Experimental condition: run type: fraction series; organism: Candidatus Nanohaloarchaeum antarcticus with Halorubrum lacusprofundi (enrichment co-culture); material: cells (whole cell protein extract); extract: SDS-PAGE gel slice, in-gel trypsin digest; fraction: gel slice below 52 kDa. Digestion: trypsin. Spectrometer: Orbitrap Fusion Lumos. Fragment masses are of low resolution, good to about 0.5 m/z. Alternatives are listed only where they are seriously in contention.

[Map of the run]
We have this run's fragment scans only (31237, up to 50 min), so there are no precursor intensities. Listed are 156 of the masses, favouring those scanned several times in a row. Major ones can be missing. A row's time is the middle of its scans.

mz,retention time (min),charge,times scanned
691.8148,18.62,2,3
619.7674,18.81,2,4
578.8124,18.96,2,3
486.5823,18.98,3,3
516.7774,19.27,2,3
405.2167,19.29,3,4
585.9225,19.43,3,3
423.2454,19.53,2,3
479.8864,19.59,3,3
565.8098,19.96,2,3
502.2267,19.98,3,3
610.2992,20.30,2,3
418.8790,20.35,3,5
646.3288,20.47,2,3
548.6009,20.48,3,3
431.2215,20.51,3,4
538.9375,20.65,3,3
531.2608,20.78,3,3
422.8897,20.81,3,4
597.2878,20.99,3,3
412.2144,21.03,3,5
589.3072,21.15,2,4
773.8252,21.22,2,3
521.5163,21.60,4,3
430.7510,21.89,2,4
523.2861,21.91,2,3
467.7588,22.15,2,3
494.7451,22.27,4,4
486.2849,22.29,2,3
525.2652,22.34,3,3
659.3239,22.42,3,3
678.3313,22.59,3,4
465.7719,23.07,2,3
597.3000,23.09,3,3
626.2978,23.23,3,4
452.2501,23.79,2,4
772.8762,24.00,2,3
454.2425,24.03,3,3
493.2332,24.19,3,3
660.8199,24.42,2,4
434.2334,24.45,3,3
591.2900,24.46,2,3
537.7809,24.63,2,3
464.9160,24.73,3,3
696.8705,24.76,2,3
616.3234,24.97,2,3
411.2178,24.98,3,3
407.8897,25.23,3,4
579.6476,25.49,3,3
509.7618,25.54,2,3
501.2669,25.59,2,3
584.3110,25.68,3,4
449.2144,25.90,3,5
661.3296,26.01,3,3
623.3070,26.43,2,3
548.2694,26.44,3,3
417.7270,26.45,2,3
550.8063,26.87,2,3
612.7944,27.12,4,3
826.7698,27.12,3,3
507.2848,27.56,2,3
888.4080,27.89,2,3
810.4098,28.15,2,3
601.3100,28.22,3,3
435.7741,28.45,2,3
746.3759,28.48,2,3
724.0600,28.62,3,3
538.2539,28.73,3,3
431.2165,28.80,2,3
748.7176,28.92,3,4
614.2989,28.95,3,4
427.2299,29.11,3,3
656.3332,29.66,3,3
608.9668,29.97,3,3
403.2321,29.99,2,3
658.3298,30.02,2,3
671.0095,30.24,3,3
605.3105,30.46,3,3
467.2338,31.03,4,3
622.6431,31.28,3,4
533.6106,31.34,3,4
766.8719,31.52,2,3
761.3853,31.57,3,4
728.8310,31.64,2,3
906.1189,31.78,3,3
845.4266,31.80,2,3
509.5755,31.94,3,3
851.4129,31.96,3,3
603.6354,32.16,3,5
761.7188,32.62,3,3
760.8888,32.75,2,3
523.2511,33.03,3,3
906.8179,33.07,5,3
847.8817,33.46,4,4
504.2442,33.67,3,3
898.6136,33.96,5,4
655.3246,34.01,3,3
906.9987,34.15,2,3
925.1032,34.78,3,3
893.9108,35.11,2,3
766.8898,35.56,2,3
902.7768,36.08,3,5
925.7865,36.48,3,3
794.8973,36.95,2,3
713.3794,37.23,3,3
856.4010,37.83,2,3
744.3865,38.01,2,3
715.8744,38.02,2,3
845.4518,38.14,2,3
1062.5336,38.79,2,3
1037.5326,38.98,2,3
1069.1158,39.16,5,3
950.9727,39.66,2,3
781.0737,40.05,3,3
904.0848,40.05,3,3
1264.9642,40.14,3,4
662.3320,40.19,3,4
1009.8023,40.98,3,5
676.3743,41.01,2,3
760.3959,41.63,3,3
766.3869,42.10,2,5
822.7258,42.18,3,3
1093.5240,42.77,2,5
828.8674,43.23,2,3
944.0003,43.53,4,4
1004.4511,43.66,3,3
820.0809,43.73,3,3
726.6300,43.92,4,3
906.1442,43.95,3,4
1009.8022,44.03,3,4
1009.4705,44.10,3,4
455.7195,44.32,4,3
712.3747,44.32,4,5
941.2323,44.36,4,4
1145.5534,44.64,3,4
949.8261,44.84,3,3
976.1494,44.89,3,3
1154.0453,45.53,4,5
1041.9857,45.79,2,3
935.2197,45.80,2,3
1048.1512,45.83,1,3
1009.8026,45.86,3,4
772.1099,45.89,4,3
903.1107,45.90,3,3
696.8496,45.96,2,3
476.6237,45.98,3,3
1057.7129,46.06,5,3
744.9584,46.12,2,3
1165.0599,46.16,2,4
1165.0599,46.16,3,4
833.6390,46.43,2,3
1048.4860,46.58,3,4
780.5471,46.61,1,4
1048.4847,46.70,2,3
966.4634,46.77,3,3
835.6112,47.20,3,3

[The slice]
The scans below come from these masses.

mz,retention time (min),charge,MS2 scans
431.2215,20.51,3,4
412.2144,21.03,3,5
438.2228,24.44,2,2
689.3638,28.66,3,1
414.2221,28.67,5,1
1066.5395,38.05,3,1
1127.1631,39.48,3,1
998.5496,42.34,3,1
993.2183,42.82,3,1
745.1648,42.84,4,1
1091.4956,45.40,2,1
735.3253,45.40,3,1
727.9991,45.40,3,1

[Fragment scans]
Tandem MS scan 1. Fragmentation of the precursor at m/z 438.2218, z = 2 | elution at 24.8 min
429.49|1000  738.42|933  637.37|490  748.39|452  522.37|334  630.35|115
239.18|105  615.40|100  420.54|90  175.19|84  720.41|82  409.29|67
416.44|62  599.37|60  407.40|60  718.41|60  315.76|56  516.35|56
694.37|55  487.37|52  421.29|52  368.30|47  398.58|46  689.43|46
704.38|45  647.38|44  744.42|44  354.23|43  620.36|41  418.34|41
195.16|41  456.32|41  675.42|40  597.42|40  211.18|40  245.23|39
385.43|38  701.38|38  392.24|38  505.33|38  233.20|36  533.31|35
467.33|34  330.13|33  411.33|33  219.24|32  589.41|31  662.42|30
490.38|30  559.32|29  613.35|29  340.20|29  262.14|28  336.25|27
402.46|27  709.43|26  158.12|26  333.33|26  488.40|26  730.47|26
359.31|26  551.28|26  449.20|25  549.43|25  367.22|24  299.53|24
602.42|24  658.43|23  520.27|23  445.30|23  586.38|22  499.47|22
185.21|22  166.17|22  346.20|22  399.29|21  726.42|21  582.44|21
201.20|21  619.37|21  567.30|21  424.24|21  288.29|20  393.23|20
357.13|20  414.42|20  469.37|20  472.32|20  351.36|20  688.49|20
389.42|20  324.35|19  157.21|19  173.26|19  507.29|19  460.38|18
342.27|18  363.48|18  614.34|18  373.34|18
Assignments:
158.12  y1-NH3
175.19  y1
211.18  a2
239.18  b2
245.23  y2-NH3
262.14  y2
336.25  b3-H2O
354.23  b3
392.24  y3-NH3
409.29  y3
429.49  precursor-H2O^2+
467.33  b4
505.33  y4-NH3
522.37  y4
619.37  y5-H2O
620.36  y5-NH3
637.37  y5
701.38  b6
720.41  y6-H2O
738.42  y6
Rank 1: HTDLFSR
Chance of being right: 0.99

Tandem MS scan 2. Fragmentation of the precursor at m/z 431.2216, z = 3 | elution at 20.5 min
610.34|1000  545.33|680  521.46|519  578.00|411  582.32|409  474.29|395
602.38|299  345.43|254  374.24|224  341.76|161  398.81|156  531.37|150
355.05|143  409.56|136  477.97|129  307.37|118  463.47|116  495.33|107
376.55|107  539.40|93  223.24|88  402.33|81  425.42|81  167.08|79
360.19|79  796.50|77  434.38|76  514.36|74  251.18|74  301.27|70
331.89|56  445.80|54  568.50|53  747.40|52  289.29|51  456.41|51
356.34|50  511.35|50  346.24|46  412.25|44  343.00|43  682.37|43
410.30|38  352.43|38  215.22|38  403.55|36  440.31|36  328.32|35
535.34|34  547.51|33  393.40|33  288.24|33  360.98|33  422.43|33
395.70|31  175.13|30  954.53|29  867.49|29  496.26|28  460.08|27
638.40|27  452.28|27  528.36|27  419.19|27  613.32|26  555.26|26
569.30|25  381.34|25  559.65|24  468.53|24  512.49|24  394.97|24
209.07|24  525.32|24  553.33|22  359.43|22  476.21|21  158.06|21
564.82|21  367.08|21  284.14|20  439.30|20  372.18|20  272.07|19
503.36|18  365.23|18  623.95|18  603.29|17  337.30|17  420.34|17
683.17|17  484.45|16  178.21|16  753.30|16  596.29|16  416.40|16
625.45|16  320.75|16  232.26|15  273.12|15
Assignments:
209.07  b2
341.76  y8^2+
374.24  b6^2+
409.56  b7^2+
474.29  y6
545.33  y7
578.00  y12^2+
582.32  a5
610.34  b5
682.37  y8
683.17  y8 isotope
747.40  b6
867.49  y9
Rank 1: HASEK(cam)HAAAAGGK
Chance of being right: 0.70
Could also be: HASEKH(cam)AAAAGGK - 0.15; HASE(cam)KHAAAAGGK - 0.05

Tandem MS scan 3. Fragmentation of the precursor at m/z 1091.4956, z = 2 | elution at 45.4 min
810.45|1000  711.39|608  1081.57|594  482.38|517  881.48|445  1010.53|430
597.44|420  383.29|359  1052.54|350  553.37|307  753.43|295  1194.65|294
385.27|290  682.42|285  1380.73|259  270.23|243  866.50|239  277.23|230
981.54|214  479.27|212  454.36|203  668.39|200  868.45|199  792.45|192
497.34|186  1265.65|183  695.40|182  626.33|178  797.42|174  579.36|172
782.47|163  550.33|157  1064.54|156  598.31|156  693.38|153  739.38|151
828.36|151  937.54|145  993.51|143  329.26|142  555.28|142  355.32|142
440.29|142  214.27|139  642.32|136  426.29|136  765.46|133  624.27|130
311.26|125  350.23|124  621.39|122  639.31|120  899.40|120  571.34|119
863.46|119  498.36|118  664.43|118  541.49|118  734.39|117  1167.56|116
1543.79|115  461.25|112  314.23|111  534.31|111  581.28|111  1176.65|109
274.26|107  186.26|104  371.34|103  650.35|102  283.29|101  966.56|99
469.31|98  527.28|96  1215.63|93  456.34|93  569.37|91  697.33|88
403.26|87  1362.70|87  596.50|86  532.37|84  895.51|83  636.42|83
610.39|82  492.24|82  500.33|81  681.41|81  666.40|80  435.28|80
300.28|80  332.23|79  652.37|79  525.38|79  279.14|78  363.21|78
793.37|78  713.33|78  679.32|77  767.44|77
Assignments:
186.26  a2
214.27  b2
311.26  b3-H2O
329.26  b3
363.21  y4
426.29  b4
492.24  y5
581.28  b6-NH3
598.31  b6
639.31  y6
693.38  b7-H2O
711.39  b7
782.47  a8
792.45  b8-H2O
810.45  b8
863.46  b9-H2O
881.48  b9
899.40  y8-H2O
993.51  b10-NH3
1010.53  b10
1064.54  b11-NH3
1081.57  b11
1176.65  b12-H2O
1194.65  b12
1265.65  b13
1362.70  b14-H2O
1380.73  b14
1543.79  b15
Rank 1: NVDPGDLVAEALADYFESDAA
Chance of being right: 0.99

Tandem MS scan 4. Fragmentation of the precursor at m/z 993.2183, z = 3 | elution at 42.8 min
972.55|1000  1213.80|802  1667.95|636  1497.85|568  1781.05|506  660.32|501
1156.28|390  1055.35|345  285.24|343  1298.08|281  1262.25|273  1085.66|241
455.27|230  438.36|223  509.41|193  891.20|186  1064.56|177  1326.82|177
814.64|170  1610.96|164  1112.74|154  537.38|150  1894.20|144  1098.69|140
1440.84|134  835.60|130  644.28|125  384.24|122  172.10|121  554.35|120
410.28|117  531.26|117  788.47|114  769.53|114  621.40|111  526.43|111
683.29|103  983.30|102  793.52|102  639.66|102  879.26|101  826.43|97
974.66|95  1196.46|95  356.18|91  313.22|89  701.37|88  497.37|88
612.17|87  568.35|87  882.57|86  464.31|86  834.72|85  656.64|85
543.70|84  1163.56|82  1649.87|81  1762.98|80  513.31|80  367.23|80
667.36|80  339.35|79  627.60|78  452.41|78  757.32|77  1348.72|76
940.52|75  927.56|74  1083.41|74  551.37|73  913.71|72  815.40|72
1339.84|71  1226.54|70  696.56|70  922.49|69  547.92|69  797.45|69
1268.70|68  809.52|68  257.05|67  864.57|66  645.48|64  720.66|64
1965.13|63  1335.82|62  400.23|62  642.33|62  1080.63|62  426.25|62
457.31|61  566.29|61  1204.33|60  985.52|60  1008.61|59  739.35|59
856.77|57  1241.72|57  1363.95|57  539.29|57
Assignments:
172.10  b2
285.24  b3
367.23  b4-NH3
384.24  b4
438.36  y8^2+ or b5-NH3
455.27  b5
464.31  y4
526.43  a6
537.38  b6-NH3
554.35  b6
642.33  y6-H2O
660.32  y6
667.36  b7
769.53  b17^2+
788.47  y7
826.43  b18^2+
834.72  y17^2+
891.20  y18^2+
972.55  y9
983.30  y20^2+
1055.35  y22^2+
1085.66  y10
1112.74  y23^2+
1156.28  y24^2+
1213.80  y12
1262.25  y26^2+
1298.08  y27^2+
1326.82  y13
1440.84  y14
1497.85  y15
1610.96  y16
1667.95  y17
1781.05  y18
1894.20  y19
1965.13  y20
Rank 1: GNLVAVISDGSAILGLGNLGALPSKPVMEGK
Chance of being right: 0.99

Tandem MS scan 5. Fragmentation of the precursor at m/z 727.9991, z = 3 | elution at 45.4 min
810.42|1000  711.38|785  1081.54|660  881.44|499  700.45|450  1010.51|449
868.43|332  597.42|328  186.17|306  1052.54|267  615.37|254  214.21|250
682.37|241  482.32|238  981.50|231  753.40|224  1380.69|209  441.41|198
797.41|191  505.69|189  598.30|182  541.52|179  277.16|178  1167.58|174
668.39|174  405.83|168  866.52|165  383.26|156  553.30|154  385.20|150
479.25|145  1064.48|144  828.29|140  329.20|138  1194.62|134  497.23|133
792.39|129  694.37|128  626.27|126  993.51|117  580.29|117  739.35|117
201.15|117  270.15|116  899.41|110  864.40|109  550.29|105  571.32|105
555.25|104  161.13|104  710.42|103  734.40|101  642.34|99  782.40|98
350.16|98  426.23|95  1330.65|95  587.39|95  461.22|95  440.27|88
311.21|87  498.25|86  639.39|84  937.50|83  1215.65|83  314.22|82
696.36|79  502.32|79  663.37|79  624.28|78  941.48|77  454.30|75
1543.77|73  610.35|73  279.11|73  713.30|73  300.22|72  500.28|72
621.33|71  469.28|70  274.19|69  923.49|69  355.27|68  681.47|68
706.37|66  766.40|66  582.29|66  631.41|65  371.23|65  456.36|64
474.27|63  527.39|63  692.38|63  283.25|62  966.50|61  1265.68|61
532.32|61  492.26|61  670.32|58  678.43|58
The same neutral mass as scan 3, at another charge and at about the same time. Recurring here: scan 3's b10, b11, b12, b13, b14, b15, y5 and y6.
Assignments:
161.13  y2
186.17  a2
214.21  b2
329.20  b3
405.83  b8^2+
426.23  b4
441.41  b9^2+
474.27  y5-H2O
492.26  y5
505.69  b10^2+
532.32  b11-H2O^2+
541.52  b11^2+
580.29  b6-H2O
621.33  y6-H2O
624.28  b13-H2O^2+
639.39  y6
694.37  b7-NH3
711.38  b7
782.40  a8
792.39  b8-H2O
810.42  b8
864.40  b9-NH3
881.44  b9
899.41  y8-H2O
993.51  b10-NH3
1010.51  b10
1064.48  b11-NH3
1081.54  b11
1194.62  b12
1265.68  b13
1380.69  b14
1543.77  b15
Rank 1: NVDPGDLVAEALADYFESDAA
Chance of being right: 0.99

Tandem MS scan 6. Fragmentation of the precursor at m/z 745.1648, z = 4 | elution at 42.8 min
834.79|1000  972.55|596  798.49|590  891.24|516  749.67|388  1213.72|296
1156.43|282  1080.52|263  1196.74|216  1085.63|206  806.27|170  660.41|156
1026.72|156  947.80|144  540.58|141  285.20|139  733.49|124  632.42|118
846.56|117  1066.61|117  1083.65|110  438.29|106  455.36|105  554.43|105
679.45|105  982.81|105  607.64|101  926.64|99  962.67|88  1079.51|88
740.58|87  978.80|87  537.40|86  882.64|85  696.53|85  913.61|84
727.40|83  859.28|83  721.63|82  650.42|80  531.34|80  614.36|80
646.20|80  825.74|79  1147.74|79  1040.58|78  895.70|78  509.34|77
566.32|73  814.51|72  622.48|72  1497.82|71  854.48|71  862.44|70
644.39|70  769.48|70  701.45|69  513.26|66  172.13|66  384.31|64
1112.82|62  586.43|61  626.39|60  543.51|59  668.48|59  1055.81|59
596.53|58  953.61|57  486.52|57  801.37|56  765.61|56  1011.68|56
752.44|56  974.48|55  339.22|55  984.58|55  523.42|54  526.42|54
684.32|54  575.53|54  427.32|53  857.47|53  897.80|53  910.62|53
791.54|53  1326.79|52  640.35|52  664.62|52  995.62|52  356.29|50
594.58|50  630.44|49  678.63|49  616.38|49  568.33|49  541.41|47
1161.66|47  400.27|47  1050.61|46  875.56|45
Same neutral mass as scan 4, at another charge and at about the same time. The peaks in common include that scan's y10, y12, y13, y15, y17^2+, y18^2+, y23^2+ and y24^2+.
Assignments:
172.13  b2
285.20  b3
356.29  a4
384.31  b4
427.32  a5
438.29  b5-NH3 or y8^2+
455.36  b5
526.42  a6
537.40  b6-NH3
554.43  b6
607.64  y12^2+
632.42  y19^3+
650.42  b7-NH3
660.41  y6
749.67  y15^2+
769.48  b17^2+
806.27  y16^2+
834.79  y17^2+
857.47  y8-H2O
875.56  y8
891.24  y18^2+
926.64  b10
947.80  y19^2+
972.55  y9
1026.72  y21^2+
1066.61  b12-H2O
1085.63  y10
1112.82  y23^2+
1156.43  y24^2+
1196.74  y12-NH3
1213.72  y12
1326.79  y13
1497.82  y15
Rank 1: GNLVAVISDGSAILGLGNLGALPSKPVMEGK
Chance of being right: 0.99

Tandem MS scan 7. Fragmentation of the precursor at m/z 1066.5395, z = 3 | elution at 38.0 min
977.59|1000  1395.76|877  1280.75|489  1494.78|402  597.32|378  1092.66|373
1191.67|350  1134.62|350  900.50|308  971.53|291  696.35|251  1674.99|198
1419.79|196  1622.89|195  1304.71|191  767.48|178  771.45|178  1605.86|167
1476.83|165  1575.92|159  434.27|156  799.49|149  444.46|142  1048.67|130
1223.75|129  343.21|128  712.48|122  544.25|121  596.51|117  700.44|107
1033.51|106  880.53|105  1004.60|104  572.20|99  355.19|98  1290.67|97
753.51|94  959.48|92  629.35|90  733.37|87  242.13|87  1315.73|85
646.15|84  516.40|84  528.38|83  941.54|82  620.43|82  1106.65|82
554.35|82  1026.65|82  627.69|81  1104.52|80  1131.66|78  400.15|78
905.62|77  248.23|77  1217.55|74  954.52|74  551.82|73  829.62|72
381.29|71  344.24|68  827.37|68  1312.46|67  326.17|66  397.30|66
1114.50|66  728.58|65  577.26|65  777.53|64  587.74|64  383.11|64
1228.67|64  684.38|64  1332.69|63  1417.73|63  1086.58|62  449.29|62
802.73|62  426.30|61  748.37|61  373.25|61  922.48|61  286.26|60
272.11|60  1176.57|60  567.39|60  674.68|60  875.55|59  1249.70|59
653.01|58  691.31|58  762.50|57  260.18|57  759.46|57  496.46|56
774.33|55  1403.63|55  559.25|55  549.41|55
Assignments:
242.13  b3-H2O
248.23  y2
260.18  b3
355.19  b4-H2O
373.25  b4
426.30  b5-H2O
434.27  y4
554.35  b6-H2O
596.51  b12^2+
597.32  y5
653.01  b13^2+
696.35  y6
700.44  b7
753.51  b8-H2O
767.48  y7
771.45  b8
880.53  y8
900.50  b9
954.52  b10-NH3
959.48  b19^2+
971.53  b10
977.59  y9
1092.66  y10
1106.65  a11
1134.62  b11
1191.67  b12
1223.75  y11
1249.70  y24^2+
1280.75  y12
1304.71  b13
1395.76  y13
1419.79  b14
1476.83  b15 or y14-H2O
1494.78  y14
1575.92  b16
1605.86  y15-NH3
1622.89  y15
Rank 1: SATLAQKAEAYGIDGVQVDGMDPLAVYSVTK
Chance of being right: 0.99

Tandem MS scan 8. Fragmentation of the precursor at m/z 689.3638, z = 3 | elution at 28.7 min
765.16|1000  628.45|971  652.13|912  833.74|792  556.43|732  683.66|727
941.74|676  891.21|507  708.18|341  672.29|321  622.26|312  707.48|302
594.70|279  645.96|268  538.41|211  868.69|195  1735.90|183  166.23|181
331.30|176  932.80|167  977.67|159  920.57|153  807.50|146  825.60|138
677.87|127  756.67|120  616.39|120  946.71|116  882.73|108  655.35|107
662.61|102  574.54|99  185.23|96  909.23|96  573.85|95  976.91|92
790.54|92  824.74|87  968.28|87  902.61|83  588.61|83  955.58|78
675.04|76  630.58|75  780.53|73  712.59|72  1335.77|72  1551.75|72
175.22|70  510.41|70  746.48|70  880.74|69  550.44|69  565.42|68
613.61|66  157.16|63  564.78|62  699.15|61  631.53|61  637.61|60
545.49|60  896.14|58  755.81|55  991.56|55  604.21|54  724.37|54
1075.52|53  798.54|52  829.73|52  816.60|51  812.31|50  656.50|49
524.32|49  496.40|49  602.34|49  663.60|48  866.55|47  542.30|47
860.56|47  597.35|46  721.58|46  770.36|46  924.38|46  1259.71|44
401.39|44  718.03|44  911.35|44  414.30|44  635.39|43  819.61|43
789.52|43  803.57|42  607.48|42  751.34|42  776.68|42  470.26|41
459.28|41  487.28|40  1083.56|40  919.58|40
Assignments:
166.23  y2^2+
175.22  y1
185.23  b2
331.30  y2
401.39  b4
496.40  y8^2+
538.41  b5 or b10^2+
545.49  y4
573.85  b11^2+
594.70  y15^3+
628.45  y16^3+
630.58  b12^2+
635.39  b6-H2O
652.13  y17^3+
672.29  y11^2+
683.66  precursor-H2O^3+
707.48  y12^2+
724.37  b7
765.16  y13^2+
789.52  y6-H2O
790.54  y6-NH3
807.50  y6
824.74  y14-H2O^2+
833.74  y14^2+
868.69  b16^2+
891.21  y15^2+
902.61  y7-H2O
920.57  y7
941.74  y16^2+
946.71  b17^2+
968.28  y17-H2O^2+
976.91  y17^2+
991.56  y8
1075.52  b10
1259.71  b12
1735.90  b16
Rank 1: LATDHDATIHALYVVDRR
Chance of being right: 0.99

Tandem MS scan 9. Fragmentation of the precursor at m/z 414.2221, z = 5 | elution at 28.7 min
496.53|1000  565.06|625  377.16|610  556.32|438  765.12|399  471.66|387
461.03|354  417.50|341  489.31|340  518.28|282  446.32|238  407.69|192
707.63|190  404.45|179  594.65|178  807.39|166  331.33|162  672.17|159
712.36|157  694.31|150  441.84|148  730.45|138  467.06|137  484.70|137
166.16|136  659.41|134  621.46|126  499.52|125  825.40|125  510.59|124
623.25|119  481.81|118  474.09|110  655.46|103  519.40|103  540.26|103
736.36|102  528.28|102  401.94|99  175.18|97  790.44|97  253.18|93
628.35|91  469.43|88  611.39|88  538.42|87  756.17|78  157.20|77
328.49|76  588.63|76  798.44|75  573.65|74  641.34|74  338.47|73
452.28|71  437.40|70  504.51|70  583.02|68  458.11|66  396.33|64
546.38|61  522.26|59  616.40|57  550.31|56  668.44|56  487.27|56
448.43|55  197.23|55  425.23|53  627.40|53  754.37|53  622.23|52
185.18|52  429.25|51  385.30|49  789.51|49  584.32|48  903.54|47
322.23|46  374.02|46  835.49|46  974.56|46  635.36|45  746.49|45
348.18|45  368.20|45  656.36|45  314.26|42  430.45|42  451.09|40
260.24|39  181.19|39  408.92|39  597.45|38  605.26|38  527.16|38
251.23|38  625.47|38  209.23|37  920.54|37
Assignments:
166.16  y2^2+
175.18  y1
185.18  b2
331.33  y2
377.16  y9^3+
404.45  y6^2+ or b8-H2O^2+
446.32  y3
461.03  y7^2+ or b9-H2O^2+
496.53  y8^2+
510.59  y13^3+
528.28  y4-NH3
538.42  b10^2+ or b5
556.32  y14^3+
565.06  y9^2+
594.65  y15^3+
621.46  y10^2+ or b12-H2O^2+
628.35  y16^3+
635.36  b6-H2O
672.17  y11^2+
707.63  y12^2+
765.12  y13^2+
789.51  y6-H2O
790.44  y6-NH3
807.39  y6 or b8-H2O
825.40  b8
Rank 1: LATDHDATIHALYVVDRR selected as M+1
Chance of being right: 0.99

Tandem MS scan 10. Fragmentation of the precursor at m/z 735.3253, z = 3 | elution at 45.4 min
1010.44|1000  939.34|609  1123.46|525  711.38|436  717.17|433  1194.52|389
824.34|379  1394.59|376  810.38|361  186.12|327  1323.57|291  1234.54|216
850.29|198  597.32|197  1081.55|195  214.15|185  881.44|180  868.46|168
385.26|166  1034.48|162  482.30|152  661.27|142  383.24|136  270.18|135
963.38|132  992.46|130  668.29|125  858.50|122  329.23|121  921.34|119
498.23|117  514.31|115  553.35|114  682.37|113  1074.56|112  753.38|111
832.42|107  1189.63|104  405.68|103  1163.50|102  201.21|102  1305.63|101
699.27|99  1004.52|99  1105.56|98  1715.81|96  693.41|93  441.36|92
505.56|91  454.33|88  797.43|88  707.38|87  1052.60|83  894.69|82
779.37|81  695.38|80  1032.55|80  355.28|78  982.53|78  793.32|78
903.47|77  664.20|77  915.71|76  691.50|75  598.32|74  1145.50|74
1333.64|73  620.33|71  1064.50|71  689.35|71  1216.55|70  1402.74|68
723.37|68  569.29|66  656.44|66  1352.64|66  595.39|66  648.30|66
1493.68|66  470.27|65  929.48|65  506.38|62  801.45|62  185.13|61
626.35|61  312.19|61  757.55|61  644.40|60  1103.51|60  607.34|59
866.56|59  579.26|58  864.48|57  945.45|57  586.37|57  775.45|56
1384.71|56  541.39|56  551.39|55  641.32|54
Relative to scan 3, this peptide measures about 21.98 Da heavier. Recurring here: scan 3's b2, b3, b7, b8, b9 and b11. Shifted by that mass: scan 3's y5 to 514.31, y6 to 661.27.
Assignments:
186.12  a2
214.15  b2
312.19  b3-NH3
329.23  b3
405.68  b8^2+
441.36  b9^2+
514.31  y5
541.39  b11^2+
661.27  y6
693.41  b7-H2O
711.38  b7
793.32  b8-NH3
810.38  b8
824.34  y7
864.48  b9-NH3
881.44  b9
921.34  y8-H2O or b17^2+
939.34  y8
992.46  b10-H2O or y9-H2O
1010.44  y9
1064.50  b11-NH3
1081.55  b11
1123.46  y10
1194.52  y11
1323.57  y12
1394.59  y13
1493.68  y14
Rank 1: NVDPGDLVAEALADYFESDAA with a sodium ion in place of a proton (+21.982 Da) (unlocalised)
Chance of being right: 0.90

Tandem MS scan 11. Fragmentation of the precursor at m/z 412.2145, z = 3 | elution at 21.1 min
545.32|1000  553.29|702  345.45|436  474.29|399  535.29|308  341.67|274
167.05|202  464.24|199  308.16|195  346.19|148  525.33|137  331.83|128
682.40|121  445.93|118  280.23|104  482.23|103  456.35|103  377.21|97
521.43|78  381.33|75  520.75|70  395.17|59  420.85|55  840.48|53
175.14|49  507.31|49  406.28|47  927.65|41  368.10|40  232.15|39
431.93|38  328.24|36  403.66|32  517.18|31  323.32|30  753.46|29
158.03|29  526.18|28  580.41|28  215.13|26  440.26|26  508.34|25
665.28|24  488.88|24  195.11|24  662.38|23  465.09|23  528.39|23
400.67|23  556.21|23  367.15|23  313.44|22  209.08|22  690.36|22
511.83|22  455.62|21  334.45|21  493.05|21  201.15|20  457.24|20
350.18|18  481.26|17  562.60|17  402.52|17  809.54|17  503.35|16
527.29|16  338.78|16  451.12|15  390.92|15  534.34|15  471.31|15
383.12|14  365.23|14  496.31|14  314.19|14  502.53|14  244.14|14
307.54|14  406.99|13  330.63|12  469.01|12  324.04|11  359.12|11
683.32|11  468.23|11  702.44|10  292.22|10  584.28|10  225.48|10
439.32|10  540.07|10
Assignments:
209.08  b2
308.16  y10-H2O^3+ or y10-NH3^3+
341.67  y8^2+
345.45  b6^2+
381.33  b7^2+
474.29  y6
525.33  a5
535.29  b5-H2O
545.32  y7
553.29  b5
682.40  y8
683.32  y8 isotope
690.36  b6
Rank 1: HASEKHAAAAGGK
Chance of being right: 0.98

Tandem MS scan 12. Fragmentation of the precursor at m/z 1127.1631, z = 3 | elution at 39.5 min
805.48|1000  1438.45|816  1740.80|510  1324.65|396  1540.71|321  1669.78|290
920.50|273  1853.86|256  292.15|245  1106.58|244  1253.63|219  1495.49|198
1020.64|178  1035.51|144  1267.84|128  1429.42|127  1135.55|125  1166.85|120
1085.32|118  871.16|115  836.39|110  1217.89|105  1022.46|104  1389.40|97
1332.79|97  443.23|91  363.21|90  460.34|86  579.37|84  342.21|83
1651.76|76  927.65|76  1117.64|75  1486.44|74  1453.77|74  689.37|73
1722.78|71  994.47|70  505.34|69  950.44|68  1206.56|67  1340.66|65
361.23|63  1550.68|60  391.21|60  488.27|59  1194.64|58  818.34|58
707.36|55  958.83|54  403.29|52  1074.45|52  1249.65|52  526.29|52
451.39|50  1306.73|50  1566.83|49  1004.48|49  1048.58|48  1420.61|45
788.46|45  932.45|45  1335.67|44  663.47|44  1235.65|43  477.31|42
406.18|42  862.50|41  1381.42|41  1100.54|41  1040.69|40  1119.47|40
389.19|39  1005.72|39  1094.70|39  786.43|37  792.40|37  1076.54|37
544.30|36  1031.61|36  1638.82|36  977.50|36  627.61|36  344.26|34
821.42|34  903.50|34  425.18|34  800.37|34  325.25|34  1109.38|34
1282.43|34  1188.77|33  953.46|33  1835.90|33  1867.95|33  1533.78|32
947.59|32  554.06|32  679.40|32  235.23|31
Assignments:
292.15  b3
363.21  a4
391.21  b4
403.29  y6^2+
451.39  y3
477.31  a5
488.27  b5-NH3
505.34  b5
579.37  y4
689.37  a7
788.46  y6-NH3
805.48  y6
871.16  y15^2+
903.50  y7-NH3
920.50  y7
927.65  y16^2+
947.59  b9
1020.64  y17^2+
1035.51  y8
1048.58  b10
1085.32  y18^2+
1106.58  y9
1166.85  y19^2+
1235.65  y10-H2O
1253.63  y10
1267.84  y21^2+
1306.73  y11-H2O
1324.65  y11
1340.66  b12
1389.40  y23^2+
1429.42  y24-H2O^2+
1438.45  y24^2+
1495.49  y25^2+
1540.71  y13
1651.76  y14-H2O
1669.78  y14
1722.78  y15-H2O
1740.80  y15
1835.90  y16-H2O
1853.86  y16
Rank 1: AGYVNPDETTYEWLAETDAFADDPEKFER
Chance of being right: 0.99

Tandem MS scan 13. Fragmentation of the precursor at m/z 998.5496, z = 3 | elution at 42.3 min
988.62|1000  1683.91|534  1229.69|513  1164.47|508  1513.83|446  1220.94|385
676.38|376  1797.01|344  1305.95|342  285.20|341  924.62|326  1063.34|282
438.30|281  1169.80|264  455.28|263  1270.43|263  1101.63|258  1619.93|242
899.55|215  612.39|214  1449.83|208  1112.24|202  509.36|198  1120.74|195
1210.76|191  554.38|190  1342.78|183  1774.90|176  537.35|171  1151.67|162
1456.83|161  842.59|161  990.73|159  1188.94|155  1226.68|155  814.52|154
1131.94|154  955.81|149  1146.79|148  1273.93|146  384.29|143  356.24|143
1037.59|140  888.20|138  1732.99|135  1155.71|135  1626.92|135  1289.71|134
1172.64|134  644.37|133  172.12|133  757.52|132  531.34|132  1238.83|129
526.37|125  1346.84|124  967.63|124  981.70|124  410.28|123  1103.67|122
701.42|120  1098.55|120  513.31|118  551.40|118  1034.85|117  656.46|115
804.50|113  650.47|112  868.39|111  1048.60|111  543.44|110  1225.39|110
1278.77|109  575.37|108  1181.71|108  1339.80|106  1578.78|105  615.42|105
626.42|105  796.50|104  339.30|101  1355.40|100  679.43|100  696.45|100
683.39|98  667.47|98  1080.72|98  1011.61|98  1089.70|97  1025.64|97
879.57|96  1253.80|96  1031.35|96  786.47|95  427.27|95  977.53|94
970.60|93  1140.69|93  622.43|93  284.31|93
Against scan 4, the neutral mass is about 15.99 Da heavier. The peaks in common include that scan's b2, b3, b4, b5, b6 and b7. Moved by the same mass: that scan's y6 to 676.38, y7 to 804.50, y9 to 988.62, y10 to 1101.63, y12 to 1229.69.
Assignments:
172.12  b2
285.20  b3
356.24  a4
384.29  b4
427.27  a5
438.30  b5-NH3
455.28  b5
526.37  a6
537.35  b6-NH3
551.40  y10^2+
554.38  b6
615.42  y12^2+
667.47  b7
676.38  y6
757.52  y15^2+
786.47  y7-H2O
804.50  y7
842.59  y17^2+
955.81  y19^2+
988.62  y9
1034.85  y21^2+
1063.34  y22^2+
1101.63  y10
1120.74  y23^2+
1164.47  y24^2+
1172.64  y11
1220.94  y25^2+
1229.69  y12
1270.43  y26^2+
1305.95  y27^2+
1342.78  y13
1355.40  y28^2+
1456.83  y14
1513.83  y15
1626.92  y16
1683.91  y17
1797.01  y18
Rank 1: GNLVAVISDGSAILGLGNLGALPSKPVM(ox)EGK
Chance of being right: 0.99

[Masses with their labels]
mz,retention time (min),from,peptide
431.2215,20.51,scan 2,HASEK(cam)HAAAAGGK (site uncertain)
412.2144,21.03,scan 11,HASEKHAAAAGGK
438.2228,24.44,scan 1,HTDLFSR
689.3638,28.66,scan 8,LATDHDATIHALYVVDRR
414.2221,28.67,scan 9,LATDHDATIHALYVVDRR selected as M+1
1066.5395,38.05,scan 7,SATLAQKAEAYGIDGVQVDGMDPLAVYSVTK
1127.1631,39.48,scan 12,AGYVNPDETTYEWLAETDAFADDPEKFER
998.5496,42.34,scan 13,GNLVAVISDGSAILGLGNLGALPSKPVM(ox)EGK
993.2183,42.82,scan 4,GNLVAVISDGSAILGLGNLGALPSKPVMEGK
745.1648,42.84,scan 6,GNLVAVISDGSAILGLGNLGALPSKPVMEGK
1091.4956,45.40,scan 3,NVDPGDLVAEALADYFESDAA
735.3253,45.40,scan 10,NVDPGDLVAEALADYFESDAA + a sodium ion in place of a proton (+21.982 Da) (site open)
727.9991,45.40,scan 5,NVDPGDLVAEALADYFESDAA